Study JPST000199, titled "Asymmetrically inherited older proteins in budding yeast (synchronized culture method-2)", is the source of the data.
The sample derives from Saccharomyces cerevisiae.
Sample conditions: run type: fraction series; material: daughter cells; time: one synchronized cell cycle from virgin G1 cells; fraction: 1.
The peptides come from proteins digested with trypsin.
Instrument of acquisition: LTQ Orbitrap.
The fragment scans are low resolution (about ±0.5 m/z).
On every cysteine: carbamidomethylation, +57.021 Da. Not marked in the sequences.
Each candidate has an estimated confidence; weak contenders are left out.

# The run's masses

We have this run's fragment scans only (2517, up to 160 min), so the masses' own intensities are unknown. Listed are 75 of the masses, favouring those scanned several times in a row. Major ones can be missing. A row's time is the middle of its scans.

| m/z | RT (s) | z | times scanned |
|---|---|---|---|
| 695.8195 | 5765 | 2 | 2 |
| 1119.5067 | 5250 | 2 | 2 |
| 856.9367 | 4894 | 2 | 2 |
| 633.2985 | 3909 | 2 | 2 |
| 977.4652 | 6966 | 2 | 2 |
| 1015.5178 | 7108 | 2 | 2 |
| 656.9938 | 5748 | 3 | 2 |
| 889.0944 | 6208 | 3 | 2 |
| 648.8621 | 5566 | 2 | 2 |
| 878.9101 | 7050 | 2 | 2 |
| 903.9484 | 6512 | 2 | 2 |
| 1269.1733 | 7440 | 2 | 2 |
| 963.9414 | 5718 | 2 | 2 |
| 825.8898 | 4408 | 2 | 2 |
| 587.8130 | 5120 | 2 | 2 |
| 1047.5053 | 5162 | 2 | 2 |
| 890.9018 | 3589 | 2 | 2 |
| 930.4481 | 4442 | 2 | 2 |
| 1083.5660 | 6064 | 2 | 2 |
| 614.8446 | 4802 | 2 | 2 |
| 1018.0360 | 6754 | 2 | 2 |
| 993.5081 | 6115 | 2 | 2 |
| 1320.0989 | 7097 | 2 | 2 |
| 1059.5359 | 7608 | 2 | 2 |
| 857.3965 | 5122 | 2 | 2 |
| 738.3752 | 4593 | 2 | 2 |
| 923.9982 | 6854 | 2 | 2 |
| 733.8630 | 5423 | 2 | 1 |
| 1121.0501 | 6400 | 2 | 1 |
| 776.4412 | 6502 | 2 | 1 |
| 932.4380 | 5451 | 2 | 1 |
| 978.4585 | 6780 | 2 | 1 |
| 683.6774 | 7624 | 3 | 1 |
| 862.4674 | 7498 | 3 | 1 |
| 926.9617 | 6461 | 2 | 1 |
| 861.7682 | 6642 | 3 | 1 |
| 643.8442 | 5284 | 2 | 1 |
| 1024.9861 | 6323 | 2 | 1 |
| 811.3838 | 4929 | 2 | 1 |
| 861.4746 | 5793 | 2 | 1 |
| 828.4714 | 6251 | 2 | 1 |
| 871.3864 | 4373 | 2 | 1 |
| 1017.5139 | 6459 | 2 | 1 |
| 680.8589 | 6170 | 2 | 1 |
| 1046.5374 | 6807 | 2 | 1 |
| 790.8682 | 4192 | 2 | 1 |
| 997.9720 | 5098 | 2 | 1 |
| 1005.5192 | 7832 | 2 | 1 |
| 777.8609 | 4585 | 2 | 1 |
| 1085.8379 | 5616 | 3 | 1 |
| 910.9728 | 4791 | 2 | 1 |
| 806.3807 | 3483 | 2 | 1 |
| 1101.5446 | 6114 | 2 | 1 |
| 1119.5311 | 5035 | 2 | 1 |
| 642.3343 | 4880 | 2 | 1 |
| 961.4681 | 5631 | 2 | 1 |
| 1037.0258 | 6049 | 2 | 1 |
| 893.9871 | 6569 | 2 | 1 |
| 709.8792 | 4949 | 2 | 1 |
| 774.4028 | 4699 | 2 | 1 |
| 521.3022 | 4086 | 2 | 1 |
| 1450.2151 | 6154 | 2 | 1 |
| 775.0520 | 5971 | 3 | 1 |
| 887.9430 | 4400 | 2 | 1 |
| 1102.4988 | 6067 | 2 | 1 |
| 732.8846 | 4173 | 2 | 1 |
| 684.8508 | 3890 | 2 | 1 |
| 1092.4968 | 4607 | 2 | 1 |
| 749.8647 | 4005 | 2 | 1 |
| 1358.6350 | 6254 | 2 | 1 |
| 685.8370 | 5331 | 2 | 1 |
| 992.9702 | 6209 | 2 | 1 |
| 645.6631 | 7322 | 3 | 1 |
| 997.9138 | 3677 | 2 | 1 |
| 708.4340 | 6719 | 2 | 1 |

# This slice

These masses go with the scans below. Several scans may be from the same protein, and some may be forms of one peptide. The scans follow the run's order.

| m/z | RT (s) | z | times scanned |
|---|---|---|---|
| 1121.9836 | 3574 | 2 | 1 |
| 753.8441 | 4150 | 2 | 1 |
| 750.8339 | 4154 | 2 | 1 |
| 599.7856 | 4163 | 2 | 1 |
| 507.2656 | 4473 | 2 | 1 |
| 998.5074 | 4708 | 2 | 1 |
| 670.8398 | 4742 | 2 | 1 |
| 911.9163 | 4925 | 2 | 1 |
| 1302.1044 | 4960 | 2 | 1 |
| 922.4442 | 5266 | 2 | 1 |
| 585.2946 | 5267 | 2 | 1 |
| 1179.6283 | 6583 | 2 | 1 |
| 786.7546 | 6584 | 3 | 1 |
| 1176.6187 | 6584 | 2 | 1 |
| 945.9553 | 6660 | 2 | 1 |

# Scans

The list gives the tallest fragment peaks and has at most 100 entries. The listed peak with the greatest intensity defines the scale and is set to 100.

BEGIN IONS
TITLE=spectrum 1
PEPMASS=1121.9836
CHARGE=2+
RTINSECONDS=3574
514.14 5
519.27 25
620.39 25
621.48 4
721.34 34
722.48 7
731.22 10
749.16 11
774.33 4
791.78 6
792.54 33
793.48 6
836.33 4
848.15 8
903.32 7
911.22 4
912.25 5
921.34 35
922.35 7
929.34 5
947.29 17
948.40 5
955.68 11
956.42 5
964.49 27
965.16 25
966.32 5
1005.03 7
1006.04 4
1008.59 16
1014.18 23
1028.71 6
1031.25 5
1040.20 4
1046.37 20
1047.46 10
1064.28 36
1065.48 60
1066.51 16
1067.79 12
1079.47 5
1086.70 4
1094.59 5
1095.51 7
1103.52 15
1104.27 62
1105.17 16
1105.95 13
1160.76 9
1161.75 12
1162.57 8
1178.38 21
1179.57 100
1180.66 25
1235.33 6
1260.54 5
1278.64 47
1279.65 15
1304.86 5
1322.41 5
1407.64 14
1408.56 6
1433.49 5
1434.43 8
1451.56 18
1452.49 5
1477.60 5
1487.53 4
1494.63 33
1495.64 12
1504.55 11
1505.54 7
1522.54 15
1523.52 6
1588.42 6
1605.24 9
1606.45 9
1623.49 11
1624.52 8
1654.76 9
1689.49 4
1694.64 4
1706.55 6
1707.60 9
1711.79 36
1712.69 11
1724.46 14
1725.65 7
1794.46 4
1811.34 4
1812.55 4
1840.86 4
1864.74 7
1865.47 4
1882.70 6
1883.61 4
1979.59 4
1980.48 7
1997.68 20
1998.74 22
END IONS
Peak assignments: 519.27 y5, 620.39 y6 +T, 721.34 y7 +T, 792.54 y8 +A, 921.34 y9 +E, 1008.59 y10 +S, 1065.48 y11 +G, 1179.57 y12 +N, 1278.64 y13 +V, 1407.64 y14 +E, 1494.63 y15 +S, 1654.76 y16 +C, 1711.79 y17 +G, 1840.86 y18 +E, 964.49 y19²⁺ +S, 1014.18 y20²⁺ +V, 749.16 b7, 836.33 b8 +S, 965.16 b9 +E, 1064.28 b10 +V, 1178.38 b11 +N, 1235.33 b12 +G, 1322.41 b13 +S, 1451.56 b14 +E, 1522.54 b15 +A, 1623.49 b16 +T, 1724.46 b17 +T, 1882.70 b19 +SA, 1997.68 b20 +D, 774.33 y8-H2O, 903.32 y9-H2O, 1260.54 y13-H2O, 1477.60 y15-NH3, 1694.64 y17-NH3, 514.14 b5-H2O, 731.22 b7-H2O, 947.29 b9-H2O, 1046.37 b10-H2O, 1433.49 b14-H2O, 1434.43 b14-NH3, 1504.55 b15-H2O, 1706.55 b17-H2O, 1707.60 b17-NH3, 1864.74 b19-H2O, 621.48 y6 13C, 722.48 y7 13C, 793.48 y8 13C, 922.35 y9 13C, 948.40 b9-H2O 13C, 966.32 b9 13C, 1047.46 b10-H2O 13C, 1066.51 y11 13C, 1180.66 y12 13C, 1279.65 y13 13C, 1408.56 y14 13C, 1452.49 b14 13C, 1495.64 y15 13C, 1523.52 b15 13C, 1624.52 b16 13C, 1712.69 y17 13C, 1725.65 b17 13C, 1883.61 b19 13C, 1998.74 b20 13C
Match: TDVSEGCSEVNGSEATTSADVK (confidence 0.99)
Source protein: Conserved oligomeric Golgi complex subunit 3 (COG3, P40094)

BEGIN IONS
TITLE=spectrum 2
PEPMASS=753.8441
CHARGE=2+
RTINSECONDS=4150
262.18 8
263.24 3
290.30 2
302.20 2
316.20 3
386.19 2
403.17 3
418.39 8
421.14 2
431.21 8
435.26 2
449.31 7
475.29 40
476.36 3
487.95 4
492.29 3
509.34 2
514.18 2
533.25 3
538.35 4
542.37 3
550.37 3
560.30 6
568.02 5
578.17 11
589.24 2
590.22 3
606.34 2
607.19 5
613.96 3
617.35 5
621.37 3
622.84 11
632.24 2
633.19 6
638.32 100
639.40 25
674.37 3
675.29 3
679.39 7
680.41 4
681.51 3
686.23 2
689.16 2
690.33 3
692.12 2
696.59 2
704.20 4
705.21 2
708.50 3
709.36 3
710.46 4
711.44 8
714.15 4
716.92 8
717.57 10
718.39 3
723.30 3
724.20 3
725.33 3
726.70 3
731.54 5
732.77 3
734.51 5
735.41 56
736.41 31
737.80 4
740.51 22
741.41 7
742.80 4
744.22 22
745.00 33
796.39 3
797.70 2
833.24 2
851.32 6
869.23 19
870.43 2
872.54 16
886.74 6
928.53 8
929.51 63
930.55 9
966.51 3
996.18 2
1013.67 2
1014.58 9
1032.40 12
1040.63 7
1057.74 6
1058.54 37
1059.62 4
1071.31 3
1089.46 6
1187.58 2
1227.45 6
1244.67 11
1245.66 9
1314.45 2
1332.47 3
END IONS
Peak assignments: 872.54 y8, 929.51 y9 +G, 1058.54 y10 +E, 1187.58 y11 +E, 1244.67 y12 +G, 622.84 y12²⁺, 449.31 b4, 578.17 b5 +E, 1040.63 y10-H2O, 302.20 b3-H2O, 431.21 b4-H2O, 560.30 b5-H2O, 617.35 b6-H2O, 421.14 a4, 607.19 a6, 745.00 precursor-H2O²⁺, 930.55 y9 13C, 1059.62 y10 13C, 1245.66 y12 13C
Match: FDGEEGLDYGGVSR[Label:13C(6)] (confidence 0.60); or another sequence or form (confidence 0.40)
Source protein: E3 ubiquitin-protein ligase RSP5 (RSP5, P39940), if the peptide is right

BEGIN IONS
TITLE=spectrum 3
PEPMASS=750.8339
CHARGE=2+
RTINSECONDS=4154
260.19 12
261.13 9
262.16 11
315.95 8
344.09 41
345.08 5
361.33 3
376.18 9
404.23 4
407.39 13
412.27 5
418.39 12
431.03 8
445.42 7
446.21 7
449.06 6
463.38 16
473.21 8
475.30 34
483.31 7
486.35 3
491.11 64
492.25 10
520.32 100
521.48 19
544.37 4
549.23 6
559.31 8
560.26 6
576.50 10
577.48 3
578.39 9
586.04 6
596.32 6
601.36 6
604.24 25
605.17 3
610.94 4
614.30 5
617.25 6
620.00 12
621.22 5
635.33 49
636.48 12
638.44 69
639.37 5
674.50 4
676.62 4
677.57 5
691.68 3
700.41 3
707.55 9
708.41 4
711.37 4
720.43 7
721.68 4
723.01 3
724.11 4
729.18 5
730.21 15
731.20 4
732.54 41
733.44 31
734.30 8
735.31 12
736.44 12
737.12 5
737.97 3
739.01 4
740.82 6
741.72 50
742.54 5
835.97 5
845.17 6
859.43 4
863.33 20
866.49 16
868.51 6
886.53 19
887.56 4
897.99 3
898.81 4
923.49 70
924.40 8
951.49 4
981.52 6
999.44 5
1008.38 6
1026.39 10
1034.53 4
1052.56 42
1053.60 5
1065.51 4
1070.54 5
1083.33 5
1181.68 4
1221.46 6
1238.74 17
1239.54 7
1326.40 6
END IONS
Peak assignments: 262.16 y2 +SR, 361.33 y3 +V, 418.39 y4 +G, 475.30 y5 +G, 638.44 y6 +Y, 866.49 y8 +LD, 923.49 y9 +G, 1052.56 y10 +E, 1181.68 y11 +E, 1238.74 y12 +G, 620.00 y12²⁺, 578.39 b5, 635.33 b6 +G, 863.33 b8 +LD, 1026.39 b9 +Y, 735.31 y7-H2O, 1034.53 y10-H2O, 617.25 b6-H2O, 1008.38 b9-H2O, 1065.51 b10-H2O, 741.72 precursor-H2O²⁺, 636.48 b6 13C, 639.37 y6 13C, 924.40 y9 13C, 1053.60 y10 13C
Match: FDGEEGLDYGGVSR (confidence 0.99)
Source protein: E3 ubiquitin-protein ligase RSP5 (RSP5, P39940)

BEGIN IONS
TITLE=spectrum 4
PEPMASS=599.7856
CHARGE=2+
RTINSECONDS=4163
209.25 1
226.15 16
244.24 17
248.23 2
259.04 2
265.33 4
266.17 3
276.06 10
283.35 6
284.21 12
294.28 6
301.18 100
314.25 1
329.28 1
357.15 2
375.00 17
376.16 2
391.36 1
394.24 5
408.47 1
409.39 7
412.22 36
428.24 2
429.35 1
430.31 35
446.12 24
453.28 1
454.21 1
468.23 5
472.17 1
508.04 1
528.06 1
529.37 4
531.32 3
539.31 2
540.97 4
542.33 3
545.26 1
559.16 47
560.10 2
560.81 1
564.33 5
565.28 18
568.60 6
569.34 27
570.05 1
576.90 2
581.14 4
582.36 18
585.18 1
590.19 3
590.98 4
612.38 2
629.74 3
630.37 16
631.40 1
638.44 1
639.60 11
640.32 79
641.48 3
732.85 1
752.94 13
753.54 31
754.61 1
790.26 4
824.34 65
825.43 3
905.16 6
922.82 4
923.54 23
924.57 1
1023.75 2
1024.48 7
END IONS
Peak assignments: 294.28 y2 +LR[Label:13C(6)], 409.39 y3 +D, 569.34 y4 +C, 640.32 y5 +A, 753.54 y6 +I, 824.34 y7 +A, 923.54 y8 +V, 276.06 b2 +DC, 375.00 b3 +V, 446.12 b4 +A, 559.16 b5 +I, 630.37 b6 +A, 790.26 b7 +C, 905.16 b8 +D, 428.24 b4-H2O, 531.32 a5, 590.98 precursor-H2O²⁺, 376.16 b3 13C, 560.10 b5 13C, 631.40 b6 13C, 641.48 y5 13C, 754.61 y6 13C, 825.43 y7 13C, 924.57 y8 13C
Match: DCVAIACDLR[Label:13C(6)] (confidence 0.99)
Source protein: Proteasome subunit beta type-3 (PUP3, P25451)

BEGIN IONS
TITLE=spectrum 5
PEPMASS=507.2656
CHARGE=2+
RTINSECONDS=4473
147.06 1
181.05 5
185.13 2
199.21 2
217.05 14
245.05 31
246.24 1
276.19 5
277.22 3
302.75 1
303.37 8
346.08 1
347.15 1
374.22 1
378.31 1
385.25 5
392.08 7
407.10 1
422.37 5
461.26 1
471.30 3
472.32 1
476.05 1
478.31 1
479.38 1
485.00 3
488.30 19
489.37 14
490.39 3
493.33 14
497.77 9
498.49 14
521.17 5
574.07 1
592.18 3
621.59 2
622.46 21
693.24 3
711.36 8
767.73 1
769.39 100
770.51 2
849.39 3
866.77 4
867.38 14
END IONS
Peak assignments: 422.37 y4, 493.33 y5 +A, 622.46 y6 +E, 769.39 y7 +F, 385.25 y7²⁺, 245.05 b2 +DE, 392.08 b3 +F, 521.17 b4 +E, 592.18 b5 +A, 217.05 a2, 498.49 precursor-H2O²⁺, 770.51 y7 13C
Match: DEFEALGVK[Label:13C(6)] (confidence 0.99)
Source protein: Multifunctional protein URA2 (URA2, P07259)

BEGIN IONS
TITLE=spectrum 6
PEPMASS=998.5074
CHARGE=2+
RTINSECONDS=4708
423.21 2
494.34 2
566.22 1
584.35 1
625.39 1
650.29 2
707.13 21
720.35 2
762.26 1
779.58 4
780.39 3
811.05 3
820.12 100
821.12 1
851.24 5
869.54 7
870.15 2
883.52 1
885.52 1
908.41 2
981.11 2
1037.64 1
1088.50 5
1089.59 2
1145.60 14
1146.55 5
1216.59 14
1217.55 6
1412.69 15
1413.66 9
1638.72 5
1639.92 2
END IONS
Peak assignments: 650.29 y6, 1088.50 y10, 1145.60 y11 +G, 1216.59 y12 +A, 1412.69 y14 +PV, 707.13 y14²⁺, 1638.72 y16 +PE, 820.12 y16²⁺, 869.54 y17²⁺ +V, 851.24 b8, 908.41 b9 +G, 1217.55 b12 +PIV, 811.05 y16-H2O²⁺, 566.22 b5-H2O, 1089.59 y10 13C, 1146.55 y11 13C, 1413.66 y14 13C
Match: EEVPEPVAGPIVESSVTEK (confidence 0.90)
Source protein: Cruciform DNA-recognizing protein 1 (CRP1, P38845)

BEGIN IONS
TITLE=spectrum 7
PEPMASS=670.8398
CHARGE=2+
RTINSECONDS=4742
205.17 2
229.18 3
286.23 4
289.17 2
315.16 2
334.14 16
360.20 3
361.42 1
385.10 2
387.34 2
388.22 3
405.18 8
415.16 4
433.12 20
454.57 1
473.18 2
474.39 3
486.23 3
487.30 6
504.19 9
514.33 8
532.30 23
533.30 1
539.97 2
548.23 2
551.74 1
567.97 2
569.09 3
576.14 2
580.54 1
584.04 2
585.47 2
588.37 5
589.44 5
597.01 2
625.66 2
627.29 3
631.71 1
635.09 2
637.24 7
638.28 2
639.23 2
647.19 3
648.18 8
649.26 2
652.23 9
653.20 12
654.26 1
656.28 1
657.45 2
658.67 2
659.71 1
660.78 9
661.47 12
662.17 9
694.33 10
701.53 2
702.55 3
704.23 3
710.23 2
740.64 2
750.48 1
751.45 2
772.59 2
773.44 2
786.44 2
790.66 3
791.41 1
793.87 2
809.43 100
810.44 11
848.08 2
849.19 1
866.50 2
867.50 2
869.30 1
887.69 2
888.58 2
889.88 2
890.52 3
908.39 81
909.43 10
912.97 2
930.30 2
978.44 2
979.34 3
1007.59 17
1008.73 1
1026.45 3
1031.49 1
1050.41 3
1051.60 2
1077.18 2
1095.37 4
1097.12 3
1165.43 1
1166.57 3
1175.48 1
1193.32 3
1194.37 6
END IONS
Peak assignments: 474.39 y4, 637.24 y5 +Y, 694.33 y6 +G, 809.43 y7 +D, 908.39 y8 +V, 1007.59 y9 +V, 205.17 b2 +FG, 334.14 b3 +E, 433.12 b4 +V, 532.30 b5 +V, 647.19 b6 +D, 704.23 b7 +G, 1095.37 b10 +YDI, 1194.37 b11 +V, 229.18 y2-NH3, 890.52 y8-H2O, 415.16 b4-H2O, 514.33 b5-H2O, 1166.57 a11, 405.18 a4 or y7²⁺, 504.19 a5 or y9²⁺, 533.30 b5 13C, 638.28 y5 13C, 810.44 y7 13C, 909.43 y8 13C, 1008.73 y9 13C
Match: FGEVVDGYDIVK (confidence 0.99)
Source protein: Peptidyl-prolyl cis-trans isomerase (CPR1, P14832)

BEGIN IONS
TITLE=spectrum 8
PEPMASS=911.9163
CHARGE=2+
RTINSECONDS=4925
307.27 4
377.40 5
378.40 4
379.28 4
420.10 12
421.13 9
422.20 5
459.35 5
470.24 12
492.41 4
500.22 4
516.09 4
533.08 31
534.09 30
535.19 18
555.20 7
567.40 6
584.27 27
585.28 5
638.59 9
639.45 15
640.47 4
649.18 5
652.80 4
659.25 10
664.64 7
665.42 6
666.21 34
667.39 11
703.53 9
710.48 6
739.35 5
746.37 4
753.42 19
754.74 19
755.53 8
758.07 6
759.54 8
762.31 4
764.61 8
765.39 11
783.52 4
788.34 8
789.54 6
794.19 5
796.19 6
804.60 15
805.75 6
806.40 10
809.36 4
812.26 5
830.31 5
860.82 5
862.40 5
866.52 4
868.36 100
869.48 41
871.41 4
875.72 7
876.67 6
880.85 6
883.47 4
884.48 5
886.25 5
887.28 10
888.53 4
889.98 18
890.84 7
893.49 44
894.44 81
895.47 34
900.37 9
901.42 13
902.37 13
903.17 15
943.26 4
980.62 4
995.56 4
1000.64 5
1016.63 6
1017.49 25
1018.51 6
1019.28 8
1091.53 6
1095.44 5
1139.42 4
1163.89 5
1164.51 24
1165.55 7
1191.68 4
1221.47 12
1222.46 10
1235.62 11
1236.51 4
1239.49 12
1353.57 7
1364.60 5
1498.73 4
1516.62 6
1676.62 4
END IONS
Peak assignments: 703.53 y5, 1017.49 y8 +VNT, 1164.51 y9 +F, 1235.62 y10 +A, 1364.60 y11 +E, 862.40 y14²⁺ +DED, 659.25 b6, 806.40 b7 +F, 1019.28 b9 +VN, 900.37 y7-H2O, 901.42 y7-NH3, 788.34 b7-H2O, 887.28 b8-H2O, 804.60 y6 or y13²⁺, 903.17 precursor-H2O²⁺, 1018.51 y8 13C, 1165.55 y9 13C, 1236.51 y10 13C
Match: VDEDEAFVNTLNYCK[Label:13C(6)] (confidence 0.90)
Source protein: U1 small nuclear ribonucleoprotein component SNU71 (SNU71, P53207)

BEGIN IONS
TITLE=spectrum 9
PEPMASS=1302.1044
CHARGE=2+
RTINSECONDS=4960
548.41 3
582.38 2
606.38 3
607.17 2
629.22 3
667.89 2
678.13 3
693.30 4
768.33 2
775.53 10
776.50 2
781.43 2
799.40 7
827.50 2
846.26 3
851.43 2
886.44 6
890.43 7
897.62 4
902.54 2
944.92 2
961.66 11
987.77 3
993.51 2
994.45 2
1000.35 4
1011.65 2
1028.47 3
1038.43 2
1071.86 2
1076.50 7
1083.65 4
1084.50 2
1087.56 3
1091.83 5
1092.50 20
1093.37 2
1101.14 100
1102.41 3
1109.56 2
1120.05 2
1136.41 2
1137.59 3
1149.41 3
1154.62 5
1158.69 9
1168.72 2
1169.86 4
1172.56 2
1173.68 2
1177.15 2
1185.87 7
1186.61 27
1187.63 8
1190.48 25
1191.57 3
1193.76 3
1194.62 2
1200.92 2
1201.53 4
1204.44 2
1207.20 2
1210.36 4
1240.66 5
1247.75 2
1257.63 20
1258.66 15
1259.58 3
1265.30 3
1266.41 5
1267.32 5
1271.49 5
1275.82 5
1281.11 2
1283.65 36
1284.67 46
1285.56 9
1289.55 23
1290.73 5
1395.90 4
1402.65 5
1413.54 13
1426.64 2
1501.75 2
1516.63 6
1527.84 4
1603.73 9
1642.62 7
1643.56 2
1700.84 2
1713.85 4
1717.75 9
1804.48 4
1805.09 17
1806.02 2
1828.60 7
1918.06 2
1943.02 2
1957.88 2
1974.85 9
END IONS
Peak assignments: 775.53 y7, 890.43 y8 +D, 1076.50 y10 +DA, 1190.48 y11 +N, 1289.55 y12 +V, 1402.65 y13 +I, 1516.63 y14 +N, 1603.73 y15 +S, 1717.75 y16 +N, 1974.85 y19 +GLS, 1101.14 y21²⁺ +PE, 1158.69 y22²⁺ +D, 629.22 b6, 799.40 b8 +GL, 886.44 b9 +S, 1000.35 b10 +N, 1201.53 b12 +SN, 1413.54 b14 +IV, 1642.62 b16 +ND, 1828.60 b18 +AD, 1271.49 y12-H2O, 1092.50 y21-H2O²⁺ or y21-NH3²⁺, 776.50 y7 13C, 1191.57 y11 13C, 1290.73 y12 13C, 1643.56 b16 13C
Match: SEADPEGLSNSNIVNDADNINSISK (confidence 0.99)
Source protein: Inositol hexakisphosphate and diphosphoinositol-pentakisphosphate kinase (VIP1, Q06685)

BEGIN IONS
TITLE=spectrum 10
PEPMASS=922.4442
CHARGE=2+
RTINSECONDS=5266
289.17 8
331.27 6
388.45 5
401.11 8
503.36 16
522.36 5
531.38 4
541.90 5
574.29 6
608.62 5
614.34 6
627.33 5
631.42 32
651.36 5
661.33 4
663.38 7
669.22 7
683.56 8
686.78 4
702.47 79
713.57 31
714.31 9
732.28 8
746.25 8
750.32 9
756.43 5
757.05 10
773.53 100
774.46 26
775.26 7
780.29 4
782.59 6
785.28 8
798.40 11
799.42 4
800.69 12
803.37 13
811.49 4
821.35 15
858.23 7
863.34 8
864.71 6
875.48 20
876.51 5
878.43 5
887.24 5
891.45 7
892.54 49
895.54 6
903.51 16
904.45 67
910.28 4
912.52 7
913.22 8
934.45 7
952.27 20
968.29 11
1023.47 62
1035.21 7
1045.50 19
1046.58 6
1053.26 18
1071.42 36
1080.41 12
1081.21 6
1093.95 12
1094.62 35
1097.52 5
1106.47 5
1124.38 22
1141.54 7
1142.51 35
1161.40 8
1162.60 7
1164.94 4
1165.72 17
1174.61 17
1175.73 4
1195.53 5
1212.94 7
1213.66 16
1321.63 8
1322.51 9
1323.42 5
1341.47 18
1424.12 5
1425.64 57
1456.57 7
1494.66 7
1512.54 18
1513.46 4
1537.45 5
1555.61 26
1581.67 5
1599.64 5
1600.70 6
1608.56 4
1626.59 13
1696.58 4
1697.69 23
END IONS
Peak assignments: 892.54 y9, 1023.47 y10 +M, 1094.62 y11 +A, 1165.72 y12 +A, 1425.64 y14 +PY, 713.57 y14²⁺, 1512.54 y15 +S, 757.05 y15²⁺, 1599.64 y16 +S, 800.69 y16²⁺, 750.32 b7, 821.35 b8 +A, 952.27 b9 +M, 875.48 y9-NH3, 503.36 y10-H2O²⁺, 1494.66 y15-H2O, 1581.67 y16-H2O, 401.11 b4-H2O, 661.33 b6-H2O, 732.28 b7-H2O, 803.37 b8-H2O, 876.51 y9-NH3 13C, 1513.46 y15 13C
Match: DESSPYAAMLAAQDVAAK[Label:13C(6)] (confidence 0.90)
Source protein: Small ribosomal subunit protein uS11A (RPS14A, P06367) (or a close relative)

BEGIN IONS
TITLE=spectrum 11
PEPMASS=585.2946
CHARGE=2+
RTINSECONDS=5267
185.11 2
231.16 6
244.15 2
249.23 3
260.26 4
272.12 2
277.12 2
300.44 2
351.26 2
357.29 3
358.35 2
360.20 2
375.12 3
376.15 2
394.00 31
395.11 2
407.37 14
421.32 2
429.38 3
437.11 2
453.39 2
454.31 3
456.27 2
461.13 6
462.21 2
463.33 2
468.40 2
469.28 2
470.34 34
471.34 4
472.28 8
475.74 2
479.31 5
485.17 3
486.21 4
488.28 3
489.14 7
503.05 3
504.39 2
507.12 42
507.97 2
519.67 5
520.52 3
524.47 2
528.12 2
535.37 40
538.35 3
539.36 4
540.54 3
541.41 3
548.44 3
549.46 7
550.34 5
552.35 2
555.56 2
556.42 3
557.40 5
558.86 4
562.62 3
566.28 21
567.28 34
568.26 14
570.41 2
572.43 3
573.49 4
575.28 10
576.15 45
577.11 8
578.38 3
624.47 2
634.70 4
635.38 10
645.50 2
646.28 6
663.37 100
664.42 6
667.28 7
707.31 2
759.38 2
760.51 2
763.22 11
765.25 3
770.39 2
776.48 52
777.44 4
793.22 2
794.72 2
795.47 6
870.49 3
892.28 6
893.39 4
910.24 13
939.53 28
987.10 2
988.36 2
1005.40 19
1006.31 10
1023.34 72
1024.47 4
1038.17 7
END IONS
Peak assignments: 260.26 y2 +IK, 407.37 y3 +F, 535.37 y4 +Q, 663.37 y5 +Q, 776.48 y6 +I, 939.53 y7 +Y, 470.34 y7²⁺, 231.16 b2 +DD, 394.00 b3 +Y, 507.12 b4 +I, 635.38 b5 +Q, 763.22 b6 +Q, 910.24 b7 +F, 1023.34 b8 +I, 759.38 y6-NH3, 489.14 b4-H2O, 892.28 b7-H2O, 1005.40 b8-H2O, 576.15 precursor-H2O²⁺, 395.11 b3 13C, 507.97 b4 13C, 664.42 y5 13C, 777.44 y6 13C, 1006.31 b8-H2O 13C, 1024.47 b8 13C
Match: DDYIQQFIK (confidence 0.99)
Source protein: DNA damage tolerance protein RHC31 (AOS1, Q06624)

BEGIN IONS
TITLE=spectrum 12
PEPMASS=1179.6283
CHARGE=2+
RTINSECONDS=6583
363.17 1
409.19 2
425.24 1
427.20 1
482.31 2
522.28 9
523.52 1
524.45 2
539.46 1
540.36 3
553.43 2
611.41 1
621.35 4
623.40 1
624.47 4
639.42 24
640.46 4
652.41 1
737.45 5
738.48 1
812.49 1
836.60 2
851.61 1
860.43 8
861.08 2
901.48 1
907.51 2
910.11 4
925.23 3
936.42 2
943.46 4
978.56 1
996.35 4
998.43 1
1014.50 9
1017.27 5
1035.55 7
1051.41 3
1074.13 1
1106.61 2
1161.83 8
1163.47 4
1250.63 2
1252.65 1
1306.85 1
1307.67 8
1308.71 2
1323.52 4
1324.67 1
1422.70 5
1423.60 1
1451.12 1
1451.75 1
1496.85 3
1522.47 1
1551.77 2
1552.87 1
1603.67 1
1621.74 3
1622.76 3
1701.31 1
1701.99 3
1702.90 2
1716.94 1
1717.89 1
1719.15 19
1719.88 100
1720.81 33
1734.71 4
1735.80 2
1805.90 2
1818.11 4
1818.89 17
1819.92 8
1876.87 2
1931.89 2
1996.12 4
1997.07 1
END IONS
Peak assignments: 553.43 y5, 624.47 y6 +A, 737.45 y7 +I, 836.60 y8 +V, 907.51 y9 +A, 1035.55 y11 +GA, 1106.61 y12 +A, 1163.47 y13 +G, 1307.67 y15 +GS, 1422.70 y16 +D, 1719.88 y19 +PAE, 860.43 y19²⁺, 1818.89 y20 +V, 910.11 y20²⁺, 1017.27 y22²⁺ +TI, 540.36 b5, 639.42 b6 +V, 1051.41 b10, 1323.52 b14, 1621.74 b18, 1734.71 b19 +I, 1805.90 b20 +A, 1876.87 b21 +A, 1701.99 y19-H2O, 409.19 b4-H2O, 522.28 b5-H2O, 621.35 b6-H2O, 640.46 b6 13C, 738.48 y7 13C, 1308.71 y15 13C, 1324.67 b14 13C, 1423.60 y16 13C, 1720.81 y19 13C, 1735.80 b19 13C, 1819.92 y20 13C
Match: DPITIVPAEDGSGAGAAVIAALSEK[Label:13C(6)] (confidence 0.99)
Source protein: Hexokinase-1 (HXK1, P04806)

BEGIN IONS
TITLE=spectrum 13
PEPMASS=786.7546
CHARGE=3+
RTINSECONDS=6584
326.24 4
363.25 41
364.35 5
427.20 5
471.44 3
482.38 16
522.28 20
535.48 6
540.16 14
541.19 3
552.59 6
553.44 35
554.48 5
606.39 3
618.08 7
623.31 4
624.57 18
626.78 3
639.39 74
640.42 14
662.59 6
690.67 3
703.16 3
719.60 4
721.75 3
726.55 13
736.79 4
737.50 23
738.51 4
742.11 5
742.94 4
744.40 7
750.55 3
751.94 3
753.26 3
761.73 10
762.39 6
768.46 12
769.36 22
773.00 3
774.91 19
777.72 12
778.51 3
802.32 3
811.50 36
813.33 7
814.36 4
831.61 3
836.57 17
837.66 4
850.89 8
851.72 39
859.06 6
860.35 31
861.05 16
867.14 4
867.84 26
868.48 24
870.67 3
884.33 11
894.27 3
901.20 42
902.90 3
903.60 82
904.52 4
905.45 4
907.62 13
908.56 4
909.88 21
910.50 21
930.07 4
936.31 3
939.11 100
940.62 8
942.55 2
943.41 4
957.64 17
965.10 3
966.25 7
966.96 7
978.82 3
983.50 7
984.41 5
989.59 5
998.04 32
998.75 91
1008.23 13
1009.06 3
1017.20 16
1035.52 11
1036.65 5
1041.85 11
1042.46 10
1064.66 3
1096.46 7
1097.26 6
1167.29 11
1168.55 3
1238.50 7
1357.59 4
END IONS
Same neutral mass as scan 12, at another charge and at about the same time. The peaks in common include scan 12's y6, y7, y8, y9, y11, y19²⁺, y20²⁺ and y22²⁺.
Peak assignments: 482.38 y4, 553.44 y5 +A, 624.57 y6 +A, 737.50 y7 +I, 836.57 y8 +V, 907.62 y9 +A, 1035.52 y11 +GA, 860.35 y19²⁺, 909.88 y20²⁺ +V, 1017.20 y22²⁺ +TI, 326.24 b3 +DPI, 427.20 b4 +T, 639.39 b6 +IV, 726.55 b16²⁺, 811.50 b18²⁺ +AV, 867.84 b19²⁺ +I, 903.60 b20²⁺ +A, 939.11 b21²⁺ +A, 606.39 y6-H2O, 851.72 y19-H2O²⁺, 901.20 y20-H2O²⁺, 957.64 y21-H2O²⁺, 1008.23 y22-H2O²⁺, 522.28 b5-H2O, 554.48 y5 13C, 640.42 b6 13C, 738.51 y7 13C, 837.66 y8 13C, 1036.65 y11 13C
Match: DPITIVPAEDGSGAGAAVIAALSEK[Label:13C(6)] (confidence 0.99)
Source protein: Hexokinase-1 (HXK1, P04806)

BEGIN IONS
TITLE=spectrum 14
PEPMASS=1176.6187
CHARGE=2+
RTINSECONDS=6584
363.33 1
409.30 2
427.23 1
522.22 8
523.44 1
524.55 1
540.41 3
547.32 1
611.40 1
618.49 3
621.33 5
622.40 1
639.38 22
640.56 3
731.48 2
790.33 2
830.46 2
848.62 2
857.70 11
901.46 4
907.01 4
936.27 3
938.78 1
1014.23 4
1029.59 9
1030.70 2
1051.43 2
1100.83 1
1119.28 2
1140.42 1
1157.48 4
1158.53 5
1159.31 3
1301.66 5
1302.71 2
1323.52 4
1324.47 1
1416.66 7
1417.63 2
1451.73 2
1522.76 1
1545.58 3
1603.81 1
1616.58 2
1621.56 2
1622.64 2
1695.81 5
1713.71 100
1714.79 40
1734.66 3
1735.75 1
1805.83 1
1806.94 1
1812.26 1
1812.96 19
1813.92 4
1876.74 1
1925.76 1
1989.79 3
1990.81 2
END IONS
Against scan 13, the neutral mass is about 6.02 Da lighter. Recurring here: scan 13's b6. Shifted by that mass: that scan's y6 to 618.49, y7 to 731.48, y8 to 830.46, y9 to 901.46, y11 to 1029.59.
Peak assignments: 618.49 y6, 731.48 y7 +I, 830.46 y8 +V, 901.46 y9 +A, 1029.59 y11 +GA, 1157.48 y13 +GA, 1301.66 y15 +GS, 1416.66 y16 +D, 1545.58 y17 +E, 1713.71 y19 +PA, 857.70 y19²⁺, 1812.96 y20 +V, 907.01 y20²⁺, 1014.23 y22²⁺ +TI, 540.41 b5, 639.38 b6 +V, 936.27 b9 +PAE, 1323.52 b14, 1621.56 b18, 1734.66 b19 +I, 1805.83 b20 +A, 1989.79 b22 +AL, 1695.81 y19-H2O, 522.22 b5-H2O, 621.33 b6-H2O, 622.40 b6-H2O 13C, 640.56 b6 13C, 1030.70 y11 13C, 1302.71 y15 13C, 1324.47 b14 13C, 1417.63 y16 13C, 1622.64 b18 13C, 1714.79 y19 13C, 1735.75 b19 13C, 1806.94 b20 13C, 1813.92 y20 13C, 1990.81 b22 13C
Match: DPITIVPAEDGSGAGAAVIAALSEK (confidence 0.99)
Source protein: Hexokinase-1 (HXK1, P04806)

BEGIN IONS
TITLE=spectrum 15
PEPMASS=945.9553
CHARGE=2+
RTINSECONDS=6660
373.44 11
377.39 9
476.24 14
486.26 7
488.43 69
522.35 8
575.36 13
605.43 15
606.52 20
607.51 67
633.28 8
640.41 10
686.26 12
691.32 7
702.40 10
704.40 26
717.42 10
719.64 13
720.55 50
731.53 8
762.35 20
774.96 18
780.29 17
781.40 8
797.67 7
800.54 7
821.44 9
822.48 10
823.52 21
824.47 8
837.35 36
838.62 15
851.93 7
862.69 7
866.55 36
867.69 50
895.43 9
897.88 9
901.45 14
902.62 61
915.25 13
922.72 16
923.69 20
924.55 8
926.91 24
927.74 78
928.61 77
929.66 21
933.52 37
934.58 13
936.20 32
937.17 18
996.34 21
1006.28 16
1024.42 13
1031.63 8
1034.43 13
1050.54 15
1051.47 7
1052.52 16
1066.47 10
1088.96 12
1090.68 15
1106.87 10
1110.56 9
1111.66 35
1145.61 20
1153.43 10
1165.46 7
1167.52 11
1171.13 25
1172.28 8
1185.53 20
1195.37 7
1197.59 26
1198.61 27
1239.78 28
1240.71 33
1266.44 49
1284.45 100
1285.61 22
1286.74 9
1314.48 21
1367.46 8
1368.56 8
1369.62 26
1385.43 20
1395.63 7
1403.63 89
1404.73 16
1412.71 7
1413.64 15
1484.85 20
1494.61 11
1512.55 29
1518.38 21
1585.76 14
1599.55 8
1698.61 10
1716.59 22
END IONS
Peak assignments: 607.51 y5, 720.55 y6 +I, 867.69 y7 +F, 1111.66 y9 +DE, 1240.71 y10 +E, 1369.62 y11 +E, 1484.85 y12 +D, 1585.76 y13 +T, 522.35 b5, 780.29 b7 +EE, 895.43 b8 +D, 1024.42 b9 +E, 1284.45 b11 +FI, 1512.55 b13 +LD, 633.28 b6-H2O, 762.35 b7-H2O, 1006.28 b9-H2O, 1153.43 b10-H2O, 1494.61 b13-H2O, 781.40 b7 13C, 1285.61 b11 13C
Match: ASFTDEEDEFILDVVR[Label:13C(6)] (confidence 0.99)
Source protein: DNA-binding protein RAP1 (RAP1, P11938)

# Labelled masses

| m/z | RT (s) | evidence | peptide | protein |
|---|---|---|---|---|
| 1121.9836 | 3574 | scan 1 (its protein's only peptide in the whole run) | TDVSEGCSEVNGSEATTSADVK | COG3 (rests on one peptide) |
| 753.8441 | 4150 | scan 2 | FDGEEGLDYGGVSR[Label:13C(6)] (uncertain) | RSP5, if the peptide is right |
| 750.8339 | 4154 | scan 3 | FDGEEGLDYGGVSR | RSP5 |
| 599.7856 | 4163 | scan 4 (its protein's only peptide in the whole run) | DCVAIACDLR[Label:13C(6)] | PUP3 (rests on one peptide) |
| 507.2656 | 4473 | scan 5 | DEFEALGVK[Label:13C(6)] | URA2 |
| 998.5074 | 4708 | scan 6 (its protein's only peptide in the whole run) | EEVPEPVAGPIVESSVTEK | CRP1 (rests on one peptide) |
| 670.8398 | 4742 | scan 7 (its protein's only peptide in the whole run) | FGEVVDGYDIVK | CPR1 (rests on one peptide) |
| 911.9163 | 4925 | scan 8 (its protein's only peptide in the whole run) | VDEDEAFVNTLNYCK[Label:13C(6)] | SNU71 (rests on one peptide) |
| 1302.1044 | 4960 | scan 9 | SEADPEGLSNSNIVNDADNINSISK | VIP1 |
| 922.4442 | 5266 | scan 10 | DESSPYAAMLAAQDVAAK[Label:13C(6)] | RPS14A (or a close relative) |
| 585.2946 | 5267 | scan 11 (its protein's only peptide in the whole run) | DDYIQQFIK | AOS1 (rests on one peptide) |
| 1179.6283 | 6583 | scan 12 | DPITIVPAEDGSGAGAAVIAALSEK[Label:13C(6)] | HXK1 |
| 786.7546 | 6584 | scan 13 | DPITIVPAEDGSGAGAAVIAALSEK[Label:13C(6)] | HXK1 |
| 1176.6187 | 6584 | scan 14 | DPITIVPAEDGSGAGAAVIAALSEK | HXK1 |
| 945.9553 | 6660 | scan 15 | ASFTDEEDEFILDVVR[Label:13C(6)] | RAP1 |